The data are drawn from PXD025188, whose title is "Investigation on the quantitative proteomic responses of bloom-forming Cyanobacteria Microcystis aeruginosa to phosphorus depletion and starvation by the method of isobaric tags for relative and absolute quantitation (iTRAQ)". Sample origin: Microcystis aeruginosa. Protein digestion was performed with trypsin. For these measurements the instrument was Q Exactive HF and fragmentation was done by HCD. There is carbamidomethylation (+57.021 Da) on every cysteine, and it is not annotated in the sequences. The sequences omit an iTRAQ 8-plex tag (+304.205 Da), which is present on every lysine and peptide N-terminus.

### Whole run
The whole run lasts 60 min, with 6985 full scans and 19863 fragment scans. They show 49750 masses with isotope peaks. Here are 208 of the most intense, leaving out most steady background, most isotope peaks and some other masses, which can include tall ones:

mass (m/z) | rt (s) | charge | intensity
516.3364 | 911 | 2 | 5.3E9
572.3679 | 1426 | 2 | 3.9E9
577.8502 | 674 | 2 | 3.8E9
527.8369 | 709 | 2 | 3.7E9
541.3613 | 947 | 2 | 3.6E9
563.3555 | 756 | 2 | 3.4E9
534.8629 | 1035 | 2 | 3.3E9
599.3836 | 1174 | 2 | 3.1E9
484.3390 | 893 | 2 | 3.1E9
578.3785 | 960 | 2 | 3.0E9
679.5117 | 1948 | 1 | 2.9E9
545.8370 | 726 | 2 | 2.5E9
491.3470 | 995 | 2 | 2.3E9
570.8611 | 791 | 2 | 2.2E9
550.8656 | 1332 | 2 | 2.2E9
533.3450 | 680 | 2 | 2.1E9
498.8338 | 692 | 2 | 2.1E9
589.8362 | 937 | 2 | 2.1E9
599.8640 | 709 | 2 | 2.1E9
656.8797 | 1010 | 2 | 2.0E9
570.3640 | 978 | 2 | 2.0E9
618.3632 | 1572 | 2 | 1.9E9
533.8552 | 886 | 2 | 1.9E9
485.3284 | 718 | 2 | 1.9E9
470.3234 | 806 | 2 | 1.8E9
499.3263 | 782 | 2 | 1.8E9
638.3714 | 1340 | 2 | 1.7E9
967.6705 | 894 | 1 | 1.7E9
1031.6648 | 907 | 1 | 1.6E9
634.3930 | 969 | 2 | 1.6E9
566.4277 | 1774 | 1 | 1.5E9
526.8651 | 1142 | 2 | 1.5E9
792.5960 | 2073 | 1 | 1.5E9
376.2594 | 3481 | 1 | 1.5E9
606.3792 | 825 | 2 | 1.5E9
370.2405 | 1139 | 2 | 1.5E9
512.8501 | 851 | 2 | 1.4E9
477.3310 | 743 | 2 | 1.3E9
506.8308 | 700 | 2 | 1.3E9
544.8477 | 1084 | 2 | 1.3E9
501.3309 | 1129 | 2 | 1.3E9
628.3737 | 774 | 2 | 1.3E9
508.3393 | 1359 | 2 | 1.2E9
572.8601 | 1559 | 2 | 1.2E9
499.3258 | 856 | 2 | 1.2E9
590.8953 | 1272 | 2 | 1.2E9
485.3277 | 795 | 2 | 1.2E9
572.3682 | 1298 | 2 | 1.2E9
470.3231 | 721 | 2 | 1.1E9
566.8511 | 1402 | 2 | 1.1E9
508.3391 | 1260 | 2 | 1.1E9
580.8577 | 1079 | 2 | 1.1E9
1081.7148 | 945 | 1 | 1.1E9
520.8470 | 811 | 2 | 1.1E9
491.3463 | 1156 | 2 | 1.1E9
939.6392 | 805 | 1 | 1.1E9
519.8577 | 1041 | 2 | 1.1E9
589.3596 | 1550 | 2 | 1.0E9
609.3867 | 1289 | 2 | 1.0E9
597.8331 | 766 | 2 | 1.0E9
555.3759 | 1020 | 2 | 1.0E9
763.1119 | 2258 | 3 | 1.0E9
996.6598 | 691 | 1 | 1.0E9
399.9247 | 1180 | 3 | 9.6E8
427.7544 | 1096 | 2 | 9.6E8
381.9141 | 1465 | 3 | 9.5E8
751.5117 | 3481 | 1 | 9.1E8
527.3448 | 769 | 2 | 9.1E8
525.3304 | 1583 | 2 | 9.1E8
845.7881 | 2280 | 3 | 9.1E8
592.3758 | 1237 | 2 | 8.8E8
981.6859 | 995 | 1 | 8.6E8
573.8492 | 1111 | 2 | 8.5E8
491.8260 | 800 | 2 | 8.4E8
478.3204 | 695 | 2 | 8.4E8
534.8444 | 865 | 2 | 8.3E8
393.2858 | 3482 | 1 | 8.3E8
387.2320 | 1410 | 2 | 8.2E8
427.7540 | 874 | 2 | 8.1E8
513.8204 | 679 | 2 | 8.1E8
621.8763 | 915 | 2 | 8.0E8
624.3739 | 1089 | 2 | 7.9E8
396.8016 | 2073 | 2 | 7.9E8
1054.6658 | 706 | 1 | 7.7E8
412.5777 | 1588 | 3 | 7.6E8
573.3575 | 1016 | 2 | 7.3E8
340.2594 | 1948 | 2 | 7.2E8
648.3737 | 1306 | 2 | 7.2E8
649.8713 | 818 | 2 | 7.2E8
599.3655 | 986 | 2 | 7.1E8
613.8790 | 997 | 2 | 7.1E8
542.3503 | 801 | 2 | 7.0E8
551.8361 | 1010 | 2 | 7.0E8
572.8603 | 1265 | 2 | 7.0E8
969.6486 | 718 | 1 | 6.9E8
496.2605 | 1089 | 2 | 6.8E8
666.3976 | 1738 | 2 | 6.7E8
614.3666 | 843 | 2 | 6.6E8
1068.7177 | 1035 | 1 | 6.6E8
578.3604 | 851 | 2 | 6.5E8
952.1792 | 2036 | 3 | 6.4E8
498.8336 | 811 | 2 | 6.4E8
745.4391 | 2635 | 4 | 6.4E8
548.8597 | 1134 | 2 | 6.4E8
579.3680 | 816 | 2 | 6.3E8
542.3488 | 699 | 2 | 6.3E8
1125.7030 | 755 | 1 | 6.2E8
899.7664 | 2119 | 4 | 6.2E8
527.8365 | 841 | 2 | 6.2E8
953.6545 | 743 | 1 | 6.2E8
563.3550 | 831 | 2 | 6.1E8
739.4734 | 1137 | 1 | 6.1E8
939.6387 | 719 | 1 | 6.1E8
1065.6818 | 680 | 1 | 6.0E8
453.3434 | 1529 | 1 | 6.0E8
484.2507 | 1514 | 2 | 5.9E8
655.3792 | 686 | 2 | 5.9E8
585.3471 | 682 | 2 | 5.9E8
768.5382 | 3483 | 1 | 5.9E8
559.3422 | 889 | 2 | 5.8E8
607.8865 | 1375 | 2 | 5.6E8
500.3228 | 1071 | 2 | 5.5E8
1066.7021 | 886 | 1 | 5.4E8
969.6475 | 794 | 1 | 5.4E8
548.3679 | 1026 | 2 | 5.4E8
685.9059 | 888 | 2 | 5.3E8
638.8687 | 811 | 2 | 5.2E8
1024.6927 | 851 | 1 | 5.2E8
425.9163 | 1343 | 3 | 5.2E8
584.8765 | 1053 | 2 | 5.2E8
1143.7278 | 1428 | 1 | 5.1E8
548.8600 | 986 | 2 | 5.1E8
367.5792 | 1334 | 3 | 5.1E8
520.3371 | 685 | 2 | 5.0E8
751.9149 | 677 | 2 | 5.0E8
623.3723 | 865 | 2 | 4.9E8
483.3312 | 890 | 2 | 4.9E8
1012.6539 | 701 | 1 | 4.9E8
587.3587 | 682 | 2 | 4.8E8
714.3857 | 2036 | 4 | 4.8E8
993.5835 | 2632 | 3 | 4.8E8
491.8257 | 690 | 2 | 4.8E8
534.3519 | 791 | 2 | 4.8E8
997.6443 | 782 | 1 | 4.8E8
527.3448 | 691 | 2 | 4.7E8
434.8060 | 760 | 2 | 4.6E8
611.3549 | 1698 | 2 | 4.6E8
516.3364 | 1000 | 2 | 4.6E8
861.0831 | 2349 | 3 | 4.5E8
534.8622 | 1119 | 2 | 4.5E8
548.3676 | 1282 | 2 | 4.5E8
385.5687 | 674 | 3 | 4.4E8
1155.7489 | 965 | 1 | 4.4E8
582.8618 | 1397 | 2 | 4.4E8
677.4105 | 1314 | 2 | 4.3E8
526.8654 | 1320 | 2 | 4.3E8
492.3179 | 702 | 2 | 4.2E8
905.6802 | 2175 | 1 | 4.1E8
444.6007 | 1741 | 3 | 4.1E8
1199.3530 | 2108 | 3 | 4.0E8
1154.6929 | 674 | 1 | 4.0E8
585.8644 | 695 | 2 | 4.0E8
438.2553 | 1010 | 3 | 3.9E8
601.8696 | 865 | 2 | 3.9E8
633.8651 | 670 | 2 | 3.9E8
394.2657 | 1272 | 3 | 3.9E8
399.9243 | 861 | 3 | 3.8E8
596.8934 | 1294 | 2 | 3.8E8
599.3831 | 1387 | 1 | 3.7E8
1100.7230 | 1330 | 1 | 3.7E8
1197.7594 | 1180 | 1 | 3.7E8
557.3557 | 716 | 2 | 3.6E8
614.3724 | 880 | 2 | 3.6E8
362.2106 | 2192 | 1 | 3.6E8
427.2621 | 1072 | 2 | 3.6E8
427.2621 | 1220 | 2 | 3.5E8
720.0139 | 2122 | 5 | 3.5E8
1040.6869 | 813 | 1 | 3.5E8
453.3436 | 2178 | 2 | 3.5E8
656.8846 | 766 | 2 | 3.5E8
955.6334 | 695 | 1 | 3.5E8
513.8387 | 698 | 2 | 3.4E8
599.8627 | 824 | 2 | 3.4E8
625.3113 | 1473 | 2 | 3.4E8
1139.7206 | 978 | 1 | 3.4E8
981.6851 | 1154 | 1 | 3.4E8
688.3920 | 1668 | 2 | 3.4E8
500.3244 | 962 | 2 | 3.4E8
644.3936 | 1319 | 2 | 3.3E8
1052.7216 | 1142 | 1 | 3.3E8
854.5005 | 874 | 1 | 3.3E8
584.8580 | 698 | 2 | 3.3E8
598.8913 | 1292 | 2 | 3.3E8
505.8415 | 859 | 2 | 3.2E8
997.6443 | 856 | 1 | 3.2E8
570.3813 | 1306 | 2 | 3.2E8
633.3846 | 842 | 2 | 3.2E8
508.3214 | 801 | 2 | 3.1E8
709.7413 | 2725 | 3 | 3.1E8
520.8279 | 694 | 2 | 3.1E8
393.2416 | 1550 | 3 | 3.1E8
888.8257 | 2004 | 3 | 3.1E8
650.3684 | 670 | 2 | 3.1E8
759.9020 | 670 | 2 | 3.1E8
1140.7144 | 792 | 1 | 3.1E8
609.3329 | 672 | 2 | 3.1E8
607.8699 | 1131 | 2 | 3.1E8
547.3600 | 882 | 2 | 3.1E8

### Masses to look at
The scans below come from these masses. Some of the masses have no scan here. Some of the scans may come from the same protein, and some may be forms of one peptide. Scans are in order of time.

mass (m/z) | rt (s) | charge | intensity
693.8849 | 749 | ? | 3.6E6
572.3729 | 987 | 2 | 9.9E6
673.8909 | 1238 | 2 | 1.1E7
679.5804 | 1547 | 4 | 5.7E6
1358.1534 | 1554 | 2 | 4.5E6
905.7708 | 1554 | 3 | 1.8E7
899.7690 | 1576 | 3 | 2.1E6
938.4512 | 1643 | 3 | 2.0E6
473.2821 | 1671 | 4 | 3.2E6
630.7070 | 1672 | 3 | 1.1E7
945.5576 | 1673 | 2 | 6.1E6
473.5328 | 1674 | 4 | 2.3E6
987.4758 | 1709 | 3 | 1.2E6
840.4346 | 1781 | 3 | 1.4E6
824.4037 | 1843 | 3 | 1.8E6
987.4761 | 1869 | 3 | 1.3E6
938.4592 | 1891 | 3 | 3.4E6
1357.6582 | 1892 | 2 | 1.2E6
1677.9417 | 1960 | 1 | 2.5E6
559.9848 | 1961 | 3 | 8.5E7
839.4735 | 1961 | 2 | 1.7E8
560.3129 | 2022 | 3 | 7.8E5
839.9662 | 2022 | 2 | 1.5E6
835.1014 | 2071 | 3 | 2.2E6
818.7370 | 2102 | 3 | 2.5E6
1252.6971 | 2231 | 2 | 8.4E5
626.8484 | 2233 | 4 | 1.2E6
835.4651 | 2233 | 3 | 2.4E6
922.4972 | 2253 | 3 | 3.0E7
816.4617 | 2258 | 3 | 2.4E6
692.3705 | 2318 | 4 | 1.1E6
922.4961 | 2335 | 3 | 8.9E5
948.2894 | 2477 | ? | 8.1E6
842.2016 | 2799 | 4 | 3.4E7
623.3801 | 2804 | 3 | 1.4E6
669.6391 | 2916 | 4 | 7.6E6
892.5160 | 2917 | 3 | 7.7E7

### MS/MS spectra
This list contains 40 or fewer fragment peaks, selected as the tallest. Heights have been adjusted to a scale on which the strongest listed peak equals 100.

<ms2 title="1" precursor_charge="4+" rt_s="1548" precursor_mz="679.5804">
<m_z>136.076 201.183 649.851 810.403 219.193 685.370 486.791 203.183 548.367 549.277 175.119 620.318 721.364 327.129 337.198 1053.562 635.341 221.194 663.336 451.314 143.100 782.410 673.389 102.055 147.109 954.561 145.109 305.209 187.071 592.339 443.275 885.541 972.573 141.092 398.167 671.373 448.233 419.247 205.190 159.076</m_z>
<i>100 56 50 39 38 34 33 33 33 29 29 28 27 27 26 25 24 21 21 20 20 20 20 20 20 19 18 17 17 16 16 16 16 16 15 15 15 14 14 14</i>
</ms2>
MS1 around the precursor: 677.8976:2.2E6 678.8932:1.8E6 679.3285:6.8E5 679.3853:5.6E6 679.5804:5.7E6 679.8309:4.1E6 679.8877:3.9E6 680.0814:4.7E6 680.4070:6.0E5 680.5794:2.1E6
What each peak is: 136.076 [imm Y] | 649.851 [b10^2] | 685.370 [b11^2] | 486.791 [b6^2] | 549.277 [y4] | 175.119 [y1] | 620.318 [y5] | 721.364 [y6] | 327.129 [internal PGGN[Deamidated]] | 337.198 [b3^2] | 673.389 [b3] | 102.055 [imm E] | 954.561 [b6-H2O] | 305.209 [tag ion] | 187.071 [internal N[Deamidated]A] | 592.339 [b9^2] | 443.275 [b5^2] | 885.541 [b5] | 972.573 [b6] | 398.167 [internal PGGN[Deamidated]A] | 448.233 [y3] | 159.076 [internal N[Deamidated]A-CO]
Top candidate: RPDIVSPGGN[Deamidated]AYGEEM[Oxidation]TATCLR (confidence 98%)
From: Allophycocyanin alpha chain (apcA, B0JRU9)

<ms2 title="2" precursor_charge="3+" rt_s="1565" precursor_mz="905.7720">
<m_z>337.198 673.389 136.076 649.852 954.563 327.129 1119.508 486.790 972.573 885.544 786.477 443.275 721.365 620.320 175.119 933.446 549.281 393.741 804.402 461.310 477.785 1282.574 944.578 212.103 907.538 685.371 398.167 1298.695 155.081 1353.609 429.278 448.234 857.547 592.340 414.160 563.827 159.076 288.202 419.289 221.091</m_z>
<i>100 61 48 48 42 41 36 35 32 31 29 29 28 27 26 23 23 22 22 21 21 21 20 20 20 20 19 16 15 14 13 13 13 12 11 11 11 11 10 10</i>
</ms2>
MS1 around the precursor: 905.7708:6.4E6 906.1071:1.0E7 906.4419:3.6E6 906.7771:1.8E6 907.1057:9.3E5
The same neutral mass as scan 1, at another charge and at about the same time. Recurring here: that scan's b9^2, b10^2, b11^2, y1, y3, y4, y5 and y6.
What each peak is: 337.198 [b3^2] | 673.389 [b3] | 136.076 [imm Y] | 649.852 [b10^2] | 954.563 [b6-H2O] | 327.129 [internal PGGN[Deamidated]] | 1119.508 [y10-CH4SO] | 486.790 [b6^2] | 972.573 [b6] | 885.544 [b5] | 786.477 [b4] | 443.275 [b5^2] | 721.365 [y6] | 620.320 [y5] | 175.119 [y1] | 933.446 [y8-CH4SO] | 549.281 [y4] | 393.741 [b4^2] | 804.402 [y7-CH4SO] | 461.310 [b1] | 477.785 [b6-H2O^2] | 1282.574 [y11-CH4SO] | 944.578 [a6] | 212.103 [internal PGG] | 685.371 [b11^2] | 398.167 [internal PGGN[Deamidated]A] | 1298.695 [b10] | 155.081 [internal PG] | 1353.609 [y12-CH4SO] | 448.234 [y3] | 857.547 [a5] | 592.340 [b9^2] | 563.827 [b8^2] | 288.202 [y2] | 221.091 [internal YG]
Top candidate: RPDIVSPGGN[Deamidated]AYGEEM[Oxidation]TATCLR (confidence 99%)
From: Allophycocyanin alpha chain (apcA, B0JRU9)

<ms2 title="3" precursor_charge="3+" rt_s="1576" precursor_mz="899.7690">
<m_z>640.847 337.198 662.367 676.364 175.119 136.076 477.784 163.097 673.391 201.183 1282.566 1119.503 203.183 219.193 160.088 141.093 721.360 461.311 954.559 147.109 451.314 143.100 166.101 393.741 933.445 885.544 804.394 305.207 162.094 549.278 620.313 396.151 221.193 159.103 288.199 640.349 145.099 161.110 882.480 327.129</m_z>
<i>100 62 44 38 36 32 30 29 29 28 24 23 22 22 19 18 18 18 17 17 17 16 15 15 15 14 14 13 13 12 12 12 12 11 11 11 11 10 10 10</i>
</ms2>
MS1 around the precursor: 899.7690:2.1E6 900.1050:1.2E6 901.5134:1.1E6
Relative to scan 1, this peptide measures about 18.01 Da lighter. The peaks in common include scan 1's b3, b3^2, b5, y1, y4, y5 and y6. Moved by the same mass, divided by the ion's charge: that scan's b10^2 to 640.847, b11^2 to 676.364.
What each peak is: 640.847 [b10^2] | 337.198 [b3^2] | 676.364 [b11^2] | 175.119 [y1] | 136.076 [imm Y] | 477.784 [b6-H2O^2] | 673.391 [b3] | 1282.566 [y11-CH4SO] | 1119.503 [y10-CH4SO] | 721.360 [y6] | 461.311 [b1] | 954.559 [b6-H2O] | 393.741 [b4^2] | 933.445 [y8-CH4SO] | 885.544 [b5] | 804.394 [y7-CH4SO] | 549.278 [y4] | 620.313 [y5] | 288.199 [y2]
Top candidate: RPDIVSPGGN[Ammonia-loss]AYGEEM[Oxidation]TATCLR (confidence 70%)
From: Allophycocyanin alpha chain (apcA, B0JRU9), if the peptide is right

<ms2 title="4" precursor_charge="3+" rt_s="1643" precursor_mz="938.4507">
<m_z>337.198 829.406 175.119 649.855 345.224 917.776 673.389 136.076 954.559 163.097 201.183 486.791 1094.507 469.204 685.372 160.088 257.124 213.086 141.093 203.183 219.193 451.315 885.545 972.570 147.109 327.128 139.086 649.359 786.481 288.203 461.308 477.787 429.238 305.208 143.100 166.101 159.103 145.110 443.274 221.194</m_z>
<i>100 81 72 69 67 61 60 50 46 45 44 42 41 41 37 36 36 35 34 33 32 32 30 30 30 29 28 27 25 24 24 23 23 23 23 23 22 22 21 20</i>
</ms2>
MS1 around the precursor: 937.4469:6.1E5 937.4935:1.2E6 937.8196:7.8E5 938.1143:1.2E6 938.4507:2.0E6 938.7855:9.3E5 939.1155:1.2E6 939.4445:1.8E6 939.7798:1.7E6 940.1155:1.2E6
Relative to scan 2, this peptide measures about 98.04 Da heavier. Recurring here: scan 2's b1, b3, b3^2, b4, b5, b5^2, b6 and b6^2.
What each peak is: 337.198 [b3^2] | 673.389 [b3] | 136.076 [imm Y] | 954.559 [b6-H2O] | 486.791 [b6^2] | 885.545 [b5] | 972.570 [b6] | 649.359 [b10^2] | 786.481 [b4] | 461.308 [b1] | 477.787 [b6-H2O^2] | 305.208 [tag ion] | 443.274 [b5^2]
Top candidate: RPDIVSPGGNAYGEEMTATCLRD (confidence 85%)
From: Allophycocyanin alpha chain (apcA, B0JRU9)

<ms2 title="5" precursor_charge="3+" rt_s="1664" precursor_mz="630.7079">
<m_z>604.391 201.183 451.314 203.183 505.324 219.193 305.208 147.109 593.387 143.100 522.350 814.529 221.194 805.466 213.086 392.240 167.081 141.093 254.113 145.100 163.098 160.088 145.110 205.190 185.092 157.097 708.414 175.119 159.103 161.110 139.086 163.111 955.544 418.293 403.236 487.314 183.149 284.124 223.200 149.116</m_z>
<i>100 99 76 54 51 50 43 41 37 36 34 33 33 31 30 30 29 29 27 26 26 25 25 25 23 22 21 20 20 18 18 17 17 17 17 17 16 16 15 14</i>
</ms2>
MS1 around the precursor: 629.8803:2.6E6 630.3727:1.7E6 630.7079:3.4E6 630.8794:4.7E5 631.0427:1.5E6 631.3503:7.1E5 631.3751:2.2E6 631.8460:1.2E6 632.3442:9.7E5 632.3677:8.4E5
What each peak is: 604.391 [b3] | 451.314 [y1] | 505.324 [b2] | 305.208 [tag ion] | 593.387 [y3] | 522.350 [y2] | 814.529 [b5] | 805.466 [y5] | 392.240 [b1] | 708.414 [y4] | 403.236 [y5^2] | 487.314 [b2-H2O] | 284.124 [internal PDA]
Top candidate: SIVPLPSSPDAAK (confidence 99%)
From: Uncharacterized protein (MAE_52610, B0JY45)

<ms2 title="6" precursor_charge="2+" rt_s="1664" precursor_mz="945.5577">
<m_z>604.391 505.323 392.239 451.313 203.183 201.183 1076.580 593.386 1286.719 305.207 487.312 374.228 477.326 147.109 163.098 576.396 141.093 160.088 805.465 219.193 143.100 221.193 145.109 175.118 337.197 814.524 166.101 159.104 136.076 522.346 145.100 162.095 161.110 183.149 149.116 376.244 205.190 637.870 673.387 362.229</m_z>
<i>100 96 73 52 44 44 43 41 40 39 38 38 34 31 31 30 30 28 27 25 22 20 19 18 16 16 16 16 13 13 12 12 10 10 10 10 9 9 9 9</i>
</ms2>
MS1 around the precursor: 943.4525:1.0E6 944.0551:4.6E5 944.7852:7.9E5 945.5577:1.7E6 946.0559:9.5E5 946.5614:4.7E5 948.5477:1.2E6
Same neutral mass as scan 5, at another charge and at about the same time. The peaks in common include scan 5's b1, b2, b3, b5, y1, y2, y3 and y5.
What each peak is: 604.391 [b3] | 505.323 [b2] | 392.239 [b1] | 451.313 [y1] | 1076.580 [y8] | 593.386 [y3] | 1286.719 [y10] | 305.207 [tag ion] | 487.312 [b2-H2O] | 477.326 [a2] | 576.396 [a3] | 805.465 [y5] | 814.524 [b5] | 522.346 [y2]
Top candidate: SIVPLPSSPDAAK (confidence 99%)
From: Uncharacterized protein (MAE_52610, B0JY45)

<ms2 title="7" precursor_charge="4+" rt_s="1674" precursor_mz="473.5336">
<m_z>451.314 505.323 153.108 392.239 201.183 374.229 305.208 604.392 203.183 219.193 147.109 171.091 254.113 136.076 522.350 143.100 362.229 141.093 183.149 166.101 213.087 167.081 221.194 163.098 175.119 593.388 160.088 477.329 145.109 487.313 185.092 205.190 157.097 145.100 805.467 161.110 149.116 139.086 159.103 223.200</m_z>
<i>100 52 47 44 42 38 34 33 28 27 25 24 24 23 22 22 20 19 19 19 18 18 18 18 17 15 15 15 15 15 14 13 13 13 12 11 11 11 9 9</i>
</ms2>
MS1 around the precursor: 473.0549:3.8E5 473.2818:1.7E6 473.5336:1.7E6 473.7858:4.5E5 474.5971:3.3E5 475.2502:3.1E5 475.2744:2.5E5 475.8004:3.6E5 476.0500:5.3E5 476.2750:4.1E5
What each peak is: 451.314 [y1] | 505.323 [b2] | 392.239 [b1] | 305.208 [tag ion] | 604.392 [b3] | 522.350 [y2] | 593.388 [y3] | 477.329 [a2] | 487.313 [b2-H2O] | 805.467 [y5]
Top candidate: SIVPLPSSPDAAK selected as M+1 (confidence 99%)
From: Uncharacterized protein (MAE_52610, B0JY45)

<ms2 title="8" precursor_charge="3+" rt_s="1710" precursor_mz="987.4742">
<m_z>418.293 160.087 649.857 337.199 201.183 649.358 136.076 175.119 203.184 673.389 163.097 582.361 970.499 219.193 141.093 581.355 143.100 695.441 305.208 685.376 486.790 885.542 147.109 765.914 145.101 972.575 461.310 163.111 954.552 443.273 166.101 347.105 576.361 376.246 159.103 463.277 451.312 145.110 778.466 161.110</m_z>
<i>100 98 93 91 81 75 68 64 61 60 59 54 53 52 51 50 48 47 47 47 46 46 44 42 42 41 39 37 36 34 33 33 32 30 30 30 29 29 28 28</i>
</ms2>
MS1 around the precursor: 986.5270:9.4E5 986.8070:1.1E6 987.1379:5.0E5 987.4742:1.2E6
Against scan 4, this peptide measures about 147.07 Da heavier. Recurring here: scan 4's b1, b3, b3^2, b5, b5^2, b6, b6^2 and b10^2.
What each peak is: 649.857 [b10^2 isotope] | 337.199 [b3^2] | 649.358 [b10^2] | 136.076 [imm Y] | 673.389 [b3] | 305.208 [tag ion] | 486.790 [b6^2] | 885.542 [b5] | 972.575 [b6] | 461.310 [b1] | 443.273 [b5^2]
Top candidate: RPDIVSPGGNAYGEEM[Oxidation]TATCLRDM (confidence 60%)
From: Allophycocyanin alpha chain (apcA, B0JRU9), if the peptide is right

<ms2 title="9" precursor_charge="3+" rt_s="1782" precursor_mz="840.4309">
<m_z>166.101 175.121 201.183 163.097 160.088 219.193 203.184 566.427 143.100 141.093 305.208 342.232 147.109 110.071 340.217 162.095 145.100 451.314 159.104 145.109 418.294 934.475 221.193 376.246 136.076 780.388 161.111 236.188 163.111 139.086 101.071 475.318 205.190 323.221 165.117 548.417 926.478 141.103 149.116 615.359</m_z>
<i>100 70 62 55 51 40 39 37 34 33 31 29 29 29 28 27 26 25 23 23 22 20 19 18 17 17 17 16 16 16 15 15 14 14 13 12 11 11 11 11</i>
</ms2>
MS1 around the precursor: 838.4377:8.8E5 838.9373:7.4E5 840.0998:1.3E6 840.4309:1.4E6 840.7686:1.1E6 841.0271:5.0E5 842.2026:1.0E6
What each peak is: 175.121 [y1] | 110.071 [imm H] | 934.475 [b7] | 376.246 [b1] | 101.071 [imm Q] | 475.318 [b2] | 926.478 [y9] | 615.359 [y6]
Top candidate: AVSAGN[Deamidated]EIAVM[Oxidation]EVSSHALAQGR selected as M+1 (confidence 30%)
From: UDP-N-acetylmuramoyl-L-alanyl-D-glutamate--2,6-diaminopimelate ligase (murE, B0JYD6), if the peptide is right

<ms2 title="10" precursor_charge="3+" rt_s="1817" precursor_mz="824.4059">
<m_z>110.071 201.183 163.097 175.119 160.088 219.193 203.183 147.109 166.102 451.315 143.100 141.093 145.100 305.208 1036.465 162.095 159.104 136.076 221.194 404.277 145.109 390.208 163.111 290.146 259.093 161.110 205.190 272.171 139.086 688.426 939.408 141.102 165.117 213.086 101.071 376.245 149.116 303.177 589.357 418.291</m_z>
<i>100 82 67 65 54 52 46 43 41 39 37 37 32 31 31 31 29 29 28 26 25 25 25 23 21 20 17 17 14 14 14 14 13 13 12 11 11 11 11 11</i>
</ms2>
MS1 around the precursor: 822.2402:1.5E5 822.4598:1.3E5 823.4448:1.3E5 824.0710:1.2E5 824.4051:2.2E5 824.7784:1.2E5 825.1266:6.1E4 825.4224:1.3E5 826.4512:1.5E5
What each peak is: 110.071 [imm H] | 175.119 [y1] | 1036.465 [y9] | 136.076 [imm Y] | 404.277 [b1] | 390.208 [y3] | 688.426 [b4] | 939.408 [y8] | 101.071 [imm Q] | 589.357 [b3]
Top candidate: VQGVM[Oxidation]VDFTHPDGVYDNTR selected as M+1 (confidence 70%)
From: 4-hydroxy-tetrahydrodipicolinate reductase (dapB, B0JU93), if the peptide is right

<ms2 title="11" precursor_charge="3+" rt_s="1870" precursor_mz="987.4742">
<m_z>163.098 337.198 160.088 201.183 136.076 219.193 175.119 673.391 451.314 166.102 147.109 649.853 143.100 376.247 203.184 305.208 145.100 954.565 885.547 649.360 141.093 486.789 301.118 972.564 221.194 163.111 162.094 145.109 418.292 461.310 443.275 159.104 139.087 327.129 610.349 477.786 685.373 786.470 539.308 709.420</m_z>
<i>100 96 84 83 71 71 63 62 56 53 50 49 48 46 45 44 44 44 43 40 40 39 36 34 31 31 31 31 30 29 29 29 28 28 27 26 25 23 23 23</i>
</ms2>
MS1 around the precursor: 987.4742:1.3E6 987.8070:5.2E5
Relative to scan 4, the neutral mass is about 147.07 Da heavier. Shared peaks include scan 4's b3, b3^2, b4, b5, b5^2, b6, b6^2 and b10^2.
What each peak is: 337.198 [b3^2] | 136.076 [imm Y] | 673.391 [b3] | 954.565 [b6-H2O] | 885.547 [b5] | 649.360 [b10^2] | 486.789 [b6^2] | 972.564 [b6] | 461.310 [b1] | 443.275 [b5^2] | 477.786 [b6-H2O^2] | 786.470 [b4]
Top candidate: RPDIVSPGGNAYGEEM[Oxidation]TATCLRDM (confidence 70%)
From: Allophycocyanin alpha chain (apcA, B0JRU9), if the peptide is right

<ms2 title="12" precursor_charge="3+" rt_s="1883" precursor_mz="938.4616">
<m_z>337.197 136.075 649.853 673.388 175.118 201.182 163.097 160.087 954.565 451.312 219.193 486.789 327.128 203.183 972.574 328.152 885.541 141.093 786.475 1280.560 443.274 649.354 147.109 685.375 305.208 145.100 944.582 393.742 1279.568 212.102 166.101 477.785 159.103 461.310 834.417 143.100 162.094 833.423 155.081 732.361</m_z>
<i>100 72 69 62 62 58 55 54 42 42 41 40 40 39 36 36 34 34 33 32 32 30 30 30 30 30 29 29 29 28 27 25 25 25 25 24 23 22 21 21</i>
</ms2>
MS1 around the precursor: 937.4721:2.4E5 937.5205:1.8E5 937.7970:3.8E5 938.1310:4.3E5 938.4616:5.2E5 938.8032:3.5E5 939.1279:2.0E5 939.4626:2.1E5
The same precursor as scan 4, but 4 min later. Shared peaks include that scan's b3, b3^2, b4, b5, b5^2, b6, b6^2 and b10^2.
What each peak is: 337.197 [b3^2] | 136.075 [imm Y] | 673.388 [b3] | 954.565 [b6-H2O] | 486.789 [b6^2] | 972.574 [b6] | 885.541 [b5] | 786.475 [b4] | 443.274 [b5^2] | 649.354 [b10^2] | 305.208 [tag ion] | 944.582 [a6] | 393.742 [b4^2] | 212.102 [internal PGG] | 477.785 [b6-H2O^2] | 461.310 [b1]
Top candidate: RPDIVSPGGNAYGEEMTATCLRD (confidence 80%)
From: Allophycocyanin alpha chain (apcA, B0JRU9), if the peptide is right

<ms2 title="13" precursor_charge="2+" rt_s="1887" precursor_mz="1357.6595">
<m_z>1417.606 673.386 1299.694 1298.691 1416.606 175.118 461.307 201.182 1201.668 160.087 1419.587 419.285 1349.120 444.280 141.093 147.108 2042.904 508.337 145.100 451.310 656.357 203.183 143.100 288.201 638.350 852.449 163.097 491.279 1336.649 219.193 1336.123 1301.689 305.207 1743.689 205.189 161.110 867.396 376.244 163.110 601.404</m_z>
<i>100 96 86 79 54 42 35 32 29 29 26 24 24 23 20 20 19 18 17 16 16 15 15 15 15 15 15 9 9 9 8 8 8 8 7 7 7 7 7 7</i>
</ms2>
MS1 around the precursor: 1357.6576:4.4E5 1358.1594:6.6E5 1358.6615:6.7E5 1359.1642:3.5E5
Relative to scan 2, this peptide measures about 0.99 Da lighter. Shared peaks include that scan's b1, b3, y1 and y2.
What each peak is: 1417.606 [y12] | 673.386 [b3] | 175.118 [y1] | 461.307 [b1] | 1349.120 [prec-NH3^2] | 656.357 [b3-NH3] | 288.201 [y2]
Top candidate: RPDIVSPGGNAYGEEM[Oxidation]TATCLR (confidence 60%)
From: Allophycocyanin alpha chain (apcA, B0JRU9), if the peptide is right

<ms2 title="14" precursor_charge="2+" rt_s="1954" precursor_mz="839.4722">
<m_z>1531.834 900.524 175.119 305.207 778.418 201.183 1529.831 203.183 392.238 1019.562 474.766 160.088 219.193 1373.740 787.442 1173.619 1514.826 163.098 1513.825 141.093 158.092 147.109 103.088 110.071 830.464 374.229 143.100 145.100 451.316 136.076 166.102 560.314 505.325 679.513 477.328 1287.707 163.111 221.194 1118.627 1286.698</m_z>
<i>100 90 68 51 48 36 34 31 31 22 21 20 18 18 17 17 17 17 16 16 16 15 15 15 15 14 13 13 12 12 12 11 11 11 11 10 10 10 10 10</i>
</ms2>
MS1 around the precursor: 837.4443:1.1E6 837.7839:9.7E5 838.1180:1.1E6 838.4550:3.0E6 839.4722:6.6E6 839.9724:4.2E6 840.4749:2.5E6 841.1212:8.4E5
What each peak is: 900.524 [y9] | 175.119 [y1] | 778.418 [b5] | 392.238 [b1] | 1019.562 [b8] | 787.442 [y8] | 1173.619 [y12] | 158.092 [y1-NH3] | 830.464 [prec-H2O^2] | 560.314 [y5] | 505.325 [b2] | 477.328 [a2] | 1287.707 [y13 isotope] | 1118.627 [b9] | 1286.698 [y13]
Top candidate: SLGTDIGAVAQSVR (confidence 98%)
From: Allophycocyanin alpha chain (apcA, B0JRU9)

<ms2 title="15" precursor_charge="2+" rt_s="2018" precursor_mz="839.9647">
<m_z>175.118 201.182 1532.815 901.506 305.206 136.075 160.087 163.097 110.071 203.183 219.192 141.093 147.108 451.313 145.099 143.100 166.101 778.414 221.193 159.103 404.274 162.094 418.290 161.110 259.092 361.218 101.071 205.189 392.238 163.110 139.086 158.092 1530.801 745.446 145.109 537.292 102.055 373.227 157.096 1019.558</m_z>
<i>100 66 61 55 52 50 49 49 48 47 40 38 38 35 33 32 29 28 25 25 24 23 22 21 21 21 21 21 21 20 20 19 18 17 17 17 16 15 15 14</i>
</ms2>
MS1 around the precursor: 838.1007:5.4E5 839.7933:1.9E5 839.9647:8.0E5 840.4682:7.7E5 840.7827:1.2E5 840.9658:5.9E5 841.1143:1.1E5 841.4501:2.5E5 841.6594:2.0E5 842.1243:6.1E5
Against scan 14, this peptide measures about 0.98 Da heavier. The peaks in common include that scan's b1, b5, b8 and y1. Shifted by that mass: scan 14's y9 to 901.506.
What each peak is: 175.118 [y1] | 901.506 [y9] | 778.414 [b5] | 361.218 [y3] | 392.238 [b1] | 158.092 [y1-NH3] | 1019.558 [b8]
Top candidate: SLGTDIGAVAQ[Deamidated]SVR (confidence 75%)
From: Allophycocyanin alpha chain (apcA, B0JRU9), if the peptide is right

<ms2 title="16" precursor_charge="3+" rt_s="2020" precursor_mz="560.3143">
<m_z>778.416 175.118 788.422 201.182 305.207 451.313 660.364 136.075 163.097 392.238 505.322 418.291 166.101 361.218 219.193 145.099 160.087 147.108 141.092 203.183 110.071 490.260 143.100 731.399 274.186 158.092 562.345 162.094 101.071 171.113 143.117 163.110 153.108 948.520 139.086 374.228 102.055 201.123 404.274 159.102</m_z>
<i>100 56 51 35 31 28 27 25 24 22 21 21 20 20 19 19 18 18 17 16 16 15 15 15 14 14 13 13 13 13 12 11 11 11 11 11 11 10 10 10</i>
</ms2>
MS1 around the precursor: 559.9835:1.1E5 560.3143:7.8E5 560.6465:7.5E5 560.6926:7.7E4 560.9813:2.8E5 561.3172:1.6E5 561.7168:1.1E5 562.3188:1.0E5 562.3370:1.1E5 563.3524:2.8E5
Relative to scan 14, the neutral mass is about 0.99 Da heavier. The peaks in common include scan 14's b1, b2, b5 and y1. Shifted by that mass: that scan's y8 to 788.422.
What each peak is: 778.416 [b5] | 175.118 [y1] | 788.422 [y8] | 660.364 [y6] | 392.238 [b1] | 505.322 [b2] | 361.218 [y3] | 490.260 [y4] | 731.399 [y7] | 274.186 [y2] | 158.092 [y1-NH3] | 562.345 [b3] | 171.113 [internal LG] | 143.117 [internal LG-CO] | 948.520 [b7]
Top candidate: SLGTDIGAVAQ[Deamidated]SVR (confidence 99%)
From: Allophycocyanin alpha chain (apcA, B0JRU9)

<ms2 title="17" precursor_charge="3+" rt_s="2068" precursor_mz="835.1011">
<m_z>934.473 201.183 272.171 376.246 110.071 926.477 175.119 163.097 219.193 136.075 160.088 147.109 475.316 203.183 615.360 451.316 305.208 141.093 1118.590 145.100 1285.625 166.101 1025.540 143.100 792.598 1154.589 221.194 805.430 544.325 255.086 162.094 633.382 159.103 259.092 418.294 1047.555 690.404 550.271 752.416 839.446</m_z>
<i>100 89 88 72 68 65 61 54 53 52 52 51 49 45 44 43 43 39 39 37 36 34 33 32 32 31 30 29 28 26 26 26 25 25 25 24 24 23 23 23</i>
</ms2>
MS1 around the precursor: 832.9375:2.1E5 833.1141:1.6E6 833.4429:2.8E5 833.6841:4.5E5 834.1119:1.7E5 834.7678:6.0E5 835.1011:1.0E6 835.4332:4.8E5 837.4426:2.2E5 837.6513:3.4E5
What each peak is: 934.473 [b7] | 376.246 [b1] | 110.071 [imm H] | 926.477 [y9] | 175.119 [y1] | 475.316 [b2] | 615.360 [y6] | 1118.590 [b9] | 1285.625 [y12] | 1025.540 [y10] | 1154.589 [y11] | 805.430 [b6] | 544.325 [y5] | 633.382 [b4] | 1047.555 [b8] | 690.404 [b5] | 752.416 [y7] | 839.446 [y8]
Top candidate: AVSAGN[Deamidated]EIAVMEVSSHALAQGR selected as M+1 (confidence 90%)
From: UDP-N-acetylmuramoyl-L-alanyl-D-glutamate--2,6-diaminopimelate ligase (murE, B0JYD6)

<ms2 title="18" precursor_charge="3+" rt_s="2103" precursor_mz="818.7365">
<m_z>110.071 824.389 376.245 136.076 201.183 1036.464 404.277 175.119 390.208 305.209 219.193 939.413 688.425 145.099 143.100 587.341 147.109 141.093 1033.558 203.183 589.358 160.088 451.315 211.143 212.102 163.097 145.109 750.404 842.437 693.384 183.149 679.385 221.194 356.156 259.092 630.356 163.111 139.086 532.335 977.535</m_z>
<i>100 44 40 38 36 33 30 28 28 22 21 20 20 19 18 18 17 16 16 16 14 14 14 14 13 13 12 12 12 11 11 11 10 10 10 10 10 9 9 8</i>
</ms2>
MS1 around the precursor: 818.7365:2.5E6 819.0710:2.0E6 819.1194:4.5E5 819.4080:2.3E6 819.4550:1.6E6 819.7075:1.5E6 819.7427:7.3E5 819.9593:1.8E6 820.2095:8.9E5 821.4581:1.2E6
What each peak is: 110.071 [imm H] | 824.389 [y7] | 136.076 [imm Y] | 1036.464 [y9] | 404.277 [b1] | 175.119 [y1] | 390.208 [y3] | 305.209 [tag ion] | 939.413 [y8] | 688.425 [b4] | 1033.558 [b7] | 589.358 [b3] | 532.335 [b2]
Top candidate: VQGVMVDFTHPDGVYDNTR (confidence 99%)
From: 4-hydroxy-tetrahydrodipicolinate reductase (dapB, B0JU93)

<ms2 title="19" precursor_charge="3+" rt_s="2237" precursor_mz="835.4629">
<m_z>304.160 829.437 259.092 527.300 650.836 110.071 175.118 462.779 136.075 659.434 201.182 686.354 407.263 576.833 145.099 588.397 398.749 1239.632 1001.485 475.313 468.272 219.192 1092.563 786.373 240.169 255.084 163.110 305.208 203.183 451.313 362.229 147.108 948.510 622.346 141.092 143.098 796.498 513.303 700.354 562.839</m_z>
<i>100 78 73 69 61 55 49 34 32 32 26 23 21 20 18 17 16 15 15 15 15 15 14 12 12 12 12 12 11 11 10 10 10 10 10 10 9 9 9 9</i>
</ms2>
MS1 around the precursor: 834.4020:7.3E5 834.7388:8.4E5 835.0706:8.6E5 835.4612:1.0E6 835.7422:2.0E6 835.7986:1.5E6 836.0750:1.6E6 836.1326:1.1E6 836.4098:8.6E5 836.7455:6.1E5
What each peak is: 527.300 [b7^2] | 110.071 [imm H] | 175.118 [y1] | 462.779 [b6^2] | 136.075 [imm Y] | 659.434 [b4] | 576.833 [b8^2] | 588.397 [b3] | 398.749 [b5^2] | 1239.632 [y11] | 475.313 [b2] | 1092.563 [y10] | 305.208 [tag ion] | 362.229 [b1] | 948.510 [y8] | 796.498 [b5]
Top candidate: GLIAHQEVIFGSPGEIYTLR (confidence 99%)
From: 4-hydroxy-tetrahydrodipicolinate reductase (dapB, B0JU93)

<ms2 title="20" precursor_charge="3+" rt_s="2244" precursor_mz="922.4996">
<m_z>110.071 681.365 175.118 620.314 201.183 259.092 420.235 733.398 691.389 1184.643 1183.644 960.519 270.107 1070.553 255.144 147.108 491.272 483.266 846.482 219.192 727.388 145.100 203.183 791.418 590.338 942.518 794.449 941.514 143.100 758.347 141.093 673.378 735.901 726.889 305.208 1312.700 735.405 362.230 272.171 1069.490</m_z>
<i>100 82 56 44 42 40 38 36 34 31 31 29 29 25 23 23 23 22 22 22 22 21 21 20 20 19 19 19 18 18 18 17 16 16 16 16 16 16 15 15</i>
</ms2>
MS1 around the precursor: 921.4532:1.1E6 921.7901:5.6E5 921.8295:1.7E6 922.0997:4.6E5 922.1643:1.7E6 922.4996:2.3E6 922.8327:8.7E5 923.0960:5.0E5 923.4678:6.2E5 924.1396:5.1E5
What each peak is: 110.071 [imm H] | 681.365 [y6] | 175.118 [y1] | 620.314 [b3] | 259.092 [internal EE] | 733.398 [b4] | 1184.643 [b9-NH3] | 1183.644 [y10] | 960.519 [b6] | 1070.553 [y9] | 255.144 [y2-NH3] | 491.272 [b2] | 483.266 [y4] | 846.482 [b5] | 727.388 [b11^2 isotope] | 942.518 [b6-H2O] | 794.449 [y7] | 941.514 [y8] | 726.889 [b11^2] | 305.208 [tag ion] | 362.230 [b1] | 272.171 [y2]
Top candidate: GEEILNLGANHQLEFIPTPNPR selected as M+2 (confidence 75%) / GEEILNLGANHQ[Deamidated]LEFIPTPNPR selected as M+1 (confidence 20%)
A deamidated peptide is hard to tell from a heavier isotope of the unmodified one.
From: Flavoprotein (MAE_61610, B0JKC9)

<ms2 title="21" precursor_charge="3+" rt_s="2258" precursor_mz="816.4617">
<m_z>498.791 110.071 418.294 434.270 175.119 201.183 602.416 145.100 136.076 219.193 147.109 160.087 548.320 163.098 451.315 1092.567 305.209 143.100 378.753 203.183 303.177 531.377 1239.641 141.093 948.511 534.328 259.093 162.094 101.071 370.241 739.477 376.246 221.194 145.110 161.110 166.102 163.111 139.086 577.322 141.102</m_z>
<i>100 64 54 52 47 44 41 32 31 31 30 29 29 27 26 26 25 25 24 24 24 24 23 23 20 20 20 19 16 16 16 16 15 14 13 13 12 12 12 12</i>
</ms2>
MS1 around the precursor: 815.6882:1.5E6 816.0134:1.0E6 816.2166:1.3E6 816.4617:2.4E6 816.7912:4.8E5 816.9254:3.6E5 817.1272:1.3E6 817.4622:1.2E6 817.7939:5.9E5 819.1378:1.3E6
Relative to scan 19, the neutral mass is about 57.00 Da lighter. Recurring here: scan 19's y1, y8, y10 and y11. Shifted by that mass, divided by the ion's charge: that scan's b4 to 602.416 (b3 here), b5^2 to 370.241 (b4^2 here), b6^2 to 434.270 (b5^2 here), b7^2 to 498.791 (b6^2 here), b8^2 to 548.320 (b7^2 here).
What each peak is: 498.791 [b6^2] | 110.071 [imm H] | 418.294 [b1] | 434.270 [b5^2] | 175.119 [y1] | 602.416 [b3] | 136.076 [imm Y] | 548.320 [b7^2] | 1092.567 [y10] | 305.209 [tag ion] | 531.377 [b2] | 1239.641 [y11] | 948.511 [y8] | 101.071 [imm Q] | 370.241 [b4^2] | 739.477 [b4]
Top candidate: LIAHQEVIFGSPGEIYTLR (confidence 99%)
From: 4-hydroxy-tetrahydrodipicolinate reductase (dapB, B0JU93)

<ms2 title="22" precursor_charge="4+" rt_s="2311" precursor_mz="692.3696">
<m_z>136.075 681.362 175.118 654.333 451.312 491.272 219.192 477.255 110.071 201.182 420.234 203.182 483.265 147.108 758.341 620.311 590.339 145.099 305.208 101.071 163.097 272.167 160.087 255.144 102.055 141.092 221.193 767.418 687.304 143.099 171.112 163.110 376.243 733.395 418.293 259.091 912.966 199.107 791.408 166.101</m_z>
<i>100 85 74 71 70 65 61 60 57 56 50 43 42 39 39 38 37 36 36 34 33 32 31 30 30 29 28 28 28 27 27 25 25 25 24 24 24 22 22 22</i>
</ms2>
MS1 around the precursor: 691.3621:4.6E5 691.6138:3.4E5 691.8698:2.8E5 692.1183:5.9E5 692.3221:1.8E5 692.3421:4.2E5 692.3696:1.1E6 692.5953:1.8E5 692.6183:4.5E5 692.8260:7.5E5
What each peak is: 681.362 [y6] | 175.118 [y1] | 491.272 [b2] | 110.071 [imm H] | 483.265 [y4] | 620.311 [b3] | 305.208 [tag ion] | 101.071 [imm Q] | 272.167 [y2] | 255.144 [y2-NH3] | 102.055 [imm E] | 733.395 [b4] | 791.408 [b12^2]
Top candidate: GEEILN[Deamidated]LGANHQLEFIPTPNPR selected as M+2 (confidence 50%) / GEEILNLGAN[Deamidated]HQLEFIPTPNPR selected as M+2 (confidence 30%) / GEEILNLGANHQ[Deamidated]LEFIPTPNPR selected as M+2 (confidence 5%)
From: Flavoprotein (MAE_61610, B0JKC9)

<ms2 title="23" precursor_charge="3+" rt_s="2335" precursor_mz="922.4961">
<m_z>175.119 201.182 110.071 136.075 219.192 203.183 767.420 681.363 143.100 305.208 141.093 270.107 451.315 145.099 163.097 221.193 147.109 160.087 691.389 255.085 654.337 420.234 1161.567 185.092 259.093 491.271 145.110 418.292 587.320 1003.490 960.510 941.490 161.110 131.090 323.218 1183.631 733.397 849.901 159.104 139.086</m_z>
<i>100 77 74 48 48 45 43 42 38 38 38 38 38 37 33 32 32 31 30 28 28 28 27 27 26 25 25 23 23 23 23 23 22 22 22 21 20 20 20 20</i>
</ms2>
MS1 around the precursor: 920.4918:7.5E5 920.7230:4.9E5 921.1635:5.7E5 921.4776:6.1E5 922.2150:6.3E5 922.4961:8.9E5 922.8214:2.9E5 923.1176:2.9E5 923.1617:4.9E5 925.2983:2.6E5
What each peak is: 175.119 [y1] | 110.071 [imm H] | 681.363 [y6] | 305.208 [tag ion] | 491.271 [b2] | 960.510 [b6] | 1183.631 [y10] | 733.397 [b4]
Top candidate: GEEILNLGANHQLEFIPTPNPR selected as M+2 (confidence 55%)
From: Flavoprotein (MAE_61610, B0JKC9), if the peptide is right

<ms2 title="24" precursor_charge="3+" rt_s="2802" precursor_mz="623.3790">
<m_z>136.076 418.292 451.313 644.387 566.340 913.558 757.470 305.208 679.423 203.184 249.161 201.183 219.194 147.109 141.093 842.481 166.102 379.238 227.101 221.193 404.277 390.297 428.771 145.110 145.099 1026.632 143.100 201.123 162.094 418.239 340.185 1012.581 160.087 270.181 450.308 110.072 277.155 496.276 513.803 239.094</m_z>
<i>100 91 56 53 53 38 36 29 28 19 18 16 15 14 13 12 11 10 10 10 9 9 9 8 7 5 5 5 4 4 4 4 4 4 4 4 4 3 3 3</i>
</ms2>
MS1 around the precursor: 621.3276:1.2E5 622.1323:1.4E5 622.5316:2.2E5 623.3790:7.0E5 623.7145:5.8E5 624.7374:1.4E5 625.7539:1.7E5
What each peak is: 136.076 [imm Y] | 418.292 [b1] | 451.313 [y1] | 644.387 [b3] | 566.340 [y2] | 913.558 [b6] | 757.470 [b4] | 305.208 [tag ion] | 679.423 [y3] | 842.481 [y4] | 227.101 [internal PE] | 390.297 [a1] | 1026.632 [b7] | 340.185 [internal PEI] | 1012.581 [y6] | 270.181 [internal IVG]
Top candidate: LPEIVGLYLDK (confidence 99%)
From: Uncharacterized protein (MAE_52610, B0JY45)

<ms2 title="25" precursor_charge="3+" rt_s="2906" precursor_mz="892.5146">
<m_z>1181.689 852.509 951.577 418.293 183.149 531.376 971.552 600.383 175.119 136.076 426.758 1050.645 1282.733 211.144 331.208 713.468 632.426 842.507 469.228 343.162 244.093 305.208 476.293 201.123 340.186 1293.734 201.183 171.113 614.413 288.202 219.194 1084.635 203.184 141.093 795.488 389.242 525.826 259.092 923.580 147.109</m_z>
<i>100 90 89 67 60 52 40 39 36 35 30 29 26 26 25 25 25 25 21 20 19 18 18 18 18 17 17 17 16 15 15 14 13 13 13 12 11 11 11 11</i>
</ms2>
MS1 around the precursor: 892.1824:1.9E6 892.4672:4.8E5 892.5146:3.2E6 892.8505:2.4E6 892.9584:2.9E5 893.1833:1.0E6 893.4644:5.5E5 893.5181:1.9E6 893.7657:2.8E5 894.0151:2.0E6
What each peak is: 1181.689 [y11] | 852.509 [b5] | 951.577 [b6] | 418.293 [b1] | 183.149 [internal PI-CO] | 531.376 [b2] | 971.552 [y9] | 600.383 [y6] | 175.119 [y1] | 136.076 [imm Y] | 1050.645 [b7] | 1282.733 [y12] | 211.144 [internal PI] | 331.208 [y3] | 713.468 [y7] | 632.426 [b3] | 842.507 [y8] | 469.228 [internal PIEE] | 343.162 [internal VAGD] | 244.093 [internal AGD] | 201.123 [internal VT] | 340.186 [internal PIE] | 1293.734 [b10] | 171.113 [internal VA] | 614.413 [b3-H2O] | 1084.635 [y10] | 795.488 [b4] | 259.092 [internal EE] | 923.580 [a6]
Top candidate: LITYGVVAGDVTPIEEIGLVGVR selected as M+1 (confidence 99%)
From: Allophycocyanin alpha chain (apcA, B0JRU9)

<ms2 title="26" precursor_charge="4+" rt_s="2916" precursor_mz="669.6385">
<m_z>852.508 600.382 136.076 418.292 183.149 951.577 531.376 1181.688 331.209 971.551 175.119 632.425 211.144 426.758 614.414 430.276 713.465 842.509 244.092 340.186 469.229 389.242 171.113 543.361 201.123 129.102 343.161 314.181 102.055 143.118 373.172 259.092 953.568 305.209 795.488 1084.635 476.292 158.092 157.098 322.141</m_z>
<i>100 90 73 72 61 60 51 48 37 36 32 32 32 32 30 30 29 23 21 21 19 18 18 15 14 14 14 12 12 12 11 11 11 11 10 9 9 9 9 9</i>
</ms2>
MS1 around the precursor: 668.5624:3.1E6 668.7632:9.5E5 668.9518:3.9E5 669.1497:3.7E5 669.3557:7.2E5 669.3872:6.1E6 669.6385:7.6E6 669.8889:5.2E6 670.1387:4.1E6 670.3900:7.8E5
What each peak is: 852.508 [b5] | 600.382 [y6] | 136.076 [imm Y] | 418.292 [b1] | 183.149 [internal PI-CO] | 951.577 [b6] | 531.376 [b2] | 1181.688 [y11] | 331.209 [y3] | 971.551 [y9] | 175.119 [y1] | 632.425 [b3] | 211.144 [internal PI] | 614.414 [b3-H2O] | 430.276 [y4] | 713.465 [y7] | 842.509 [y8] | 244.092 [internal AGD] | 340.186 [internal PIE] | 469.229 [internal PIEE] | 171.113 [internal VA] | 543.361 [y5] | 201.123 [internal VT] | 129.102 [internal GV-CO] | 343.161 [internal VAGD] | 314.181 [y3-NH3] | 102.055 [imm E] | 143.118 [internal VA-CO] | 373.172 [internal GDVT] | 259.092 [internal EE] | 795.488 [b4] | 1084.635 [y10] | 158.092 [y1-NH3] | 157.098 [internal GV] | 322.141 [internal TYG]
Top candidate: LITYGVVAGDVTPIEEIGLVGVR selected as M+1 (confidence 99%)
From: Allophycocyanin alpha chain (apcA, B0JRU9)

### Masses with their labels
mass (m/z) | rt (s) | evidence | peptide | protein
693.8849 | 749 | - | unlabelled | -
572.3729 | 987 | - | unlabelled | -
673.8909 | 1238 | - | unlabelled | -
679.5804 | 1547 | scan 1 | RPDIVSPGGN[Deamidated]AYGEEM[Oxidation]TATCLR | apcA
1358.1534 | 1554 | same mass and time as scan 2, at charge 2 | RPDIVSPGGN[Deamidated]AYGEEM[Oxidation]TATCLR | apcA
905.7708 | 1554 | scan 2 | RPDIVSPGGN[Deamidated]AYGEEM[Oxidation]TATCLR | apcA
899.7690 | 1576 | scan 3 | RPDIVSPGGN[Ammonia-loss]AYGEEM[Oxidation]TATCLR (uncertain) | apcA, if the peptide is right
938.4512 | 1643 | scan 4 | RPDIVSPGGNAYGEEMTATCLRD | apcA
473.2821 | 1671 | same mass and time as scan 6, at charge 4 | SIVPLPSSPDAAK | Uncharacterized protein (B0JY45)
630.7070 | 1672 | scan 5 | SIVPLPSSPDAAK | Uncharacterized protein (B0JY45)
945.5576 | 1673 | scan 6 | SIVPLPSSPDAAK | Uncharacterized protein (B0JY45)
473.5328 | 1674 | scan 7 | SIVPLPSSPDAAK selected as M+1 | Uncharacterized protein (B0JY45)
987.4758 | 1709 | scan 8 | RPDIVSPGGNAYGEEM[Oxidation]TATCLRDM (uncertain) | apcA, if the peptide is right
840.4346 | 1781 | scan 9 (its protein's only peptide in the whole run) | AVSAGN[Deamidated]EIAVM[Oxidation]EVSSHALAQGR selected as M+1 (only a guess) | murE, if the peptide is right (rests on one peptide)
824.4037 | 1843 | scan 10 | VQGVM[Oxidation]VDFTHPDGVYDNTR selected as M+1 (uncertain) | dapB, if the peptide is right
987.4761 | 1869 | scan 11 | RPDIVSPGGNAYGEEM[Oxidation]TATCLRDM (uncertain) | apcA, if the peptide is right
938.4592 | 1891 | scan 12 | RPDIVSPGGNAYGEEMTATCLRD (uncertain) | apcA, if the peptide is right
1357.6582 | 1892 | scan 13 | RPDIVSPGGNAYGEEM[Oxidation]TATCLR (uncertain) | apcA, if the peptide is right
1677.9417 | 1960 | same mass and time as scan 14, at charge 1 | SLGTDIGAVAQSVR | apcA
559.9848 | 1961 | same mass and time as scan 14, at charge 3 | SLGTDIGAVAQSVR | apcA
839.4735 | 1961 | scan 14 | SLGTDIGAVAQSVR | apcA
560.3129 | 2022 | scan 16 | SLGTDIGAVAQ[Deamidated]SVR | apcA
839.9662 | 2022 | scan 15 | SLGTDIGAVAQ[Deamidated]SVR (uncertain) | apcA, if the peptide is right
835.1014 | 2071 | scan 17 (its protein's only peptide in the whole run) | AVSAGN[Deamidated]EIAVMEVSSHALAQGR selected as M+1 | murE (rests on one peptide)
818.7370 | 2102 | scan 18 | VQGVMVDFTHPDGVYDNTR | dapB
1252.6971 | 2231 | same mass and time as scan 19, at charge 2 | GLIAHQEVIFGSPGEIYTLR | dapB
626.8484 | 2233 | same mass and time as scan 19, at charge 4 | GLIAHQEVIFGSPGEIYTLR | dapB
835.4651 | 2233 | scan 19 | GLIAHQEVIFGSPGEIYTLR | dapB
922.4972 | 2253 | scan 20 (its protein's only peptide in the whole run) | GEEILNLGANHQLEFIPTPNPR selected as M+2 (uncertain) | Flavoprotein (B0JKC9) (rests on one peptide)
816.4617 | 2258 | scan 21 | LIAHQEVIFGSPGEIYTLR | dapB
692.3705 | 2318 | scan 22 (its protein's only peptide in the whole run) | GEEILN[Deamidated]LGANHQLEFIPTPNPR selected as M+2 (uncertain) | Flavoprotein (B0JKC9) (rests on one peptide)
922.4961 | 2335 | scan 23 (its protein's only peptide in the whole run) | GEEILNLGANHQLEFIPTPNPR selected as M+2 (uncertain) | Flavoprotein (B0JKC9), if the peptide is right (rests on one peptide)
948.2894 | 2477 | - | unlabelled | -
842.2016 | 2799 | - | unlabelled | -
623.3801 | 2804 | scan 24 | LPEIVGLYLDK | Uncharacterized protein (B0JY45)
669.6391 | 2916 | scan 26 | LITYGVVAGDVTPIEEIGLVGVR selected as M+1 | apcA
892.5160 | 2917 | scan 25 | LITYGVVAGDVTPIEEIGLVGVR selected as M+1 | apcA

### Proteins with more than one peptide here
- Scans 1, 2, 4, 14, 16, 25 and 26: 4 peptides of Allophycocyanin alpha chain (apcA, B0JRU9). These scans cover residues 62-84, 91-113 and 118-131 of its 161 residues. Scans 3, 8, 11, 12, 13 and 15 may belong here too.
- Scans 5, 6, 7 and 24: 2 peptides of Uncharacterized protein (MAE_52610, B0JY45). These scans cover residues 97-107 and 122-134 of its 254 residues.
- Scans 18, 19 and 21: 3 peptides of 4-hydroxy-tetrahydrodipicolinate reductase (dapB, B0JU93). These scans cover residues 79-97 and 223-242 of its 276 residues. Scan 10 may belong here too.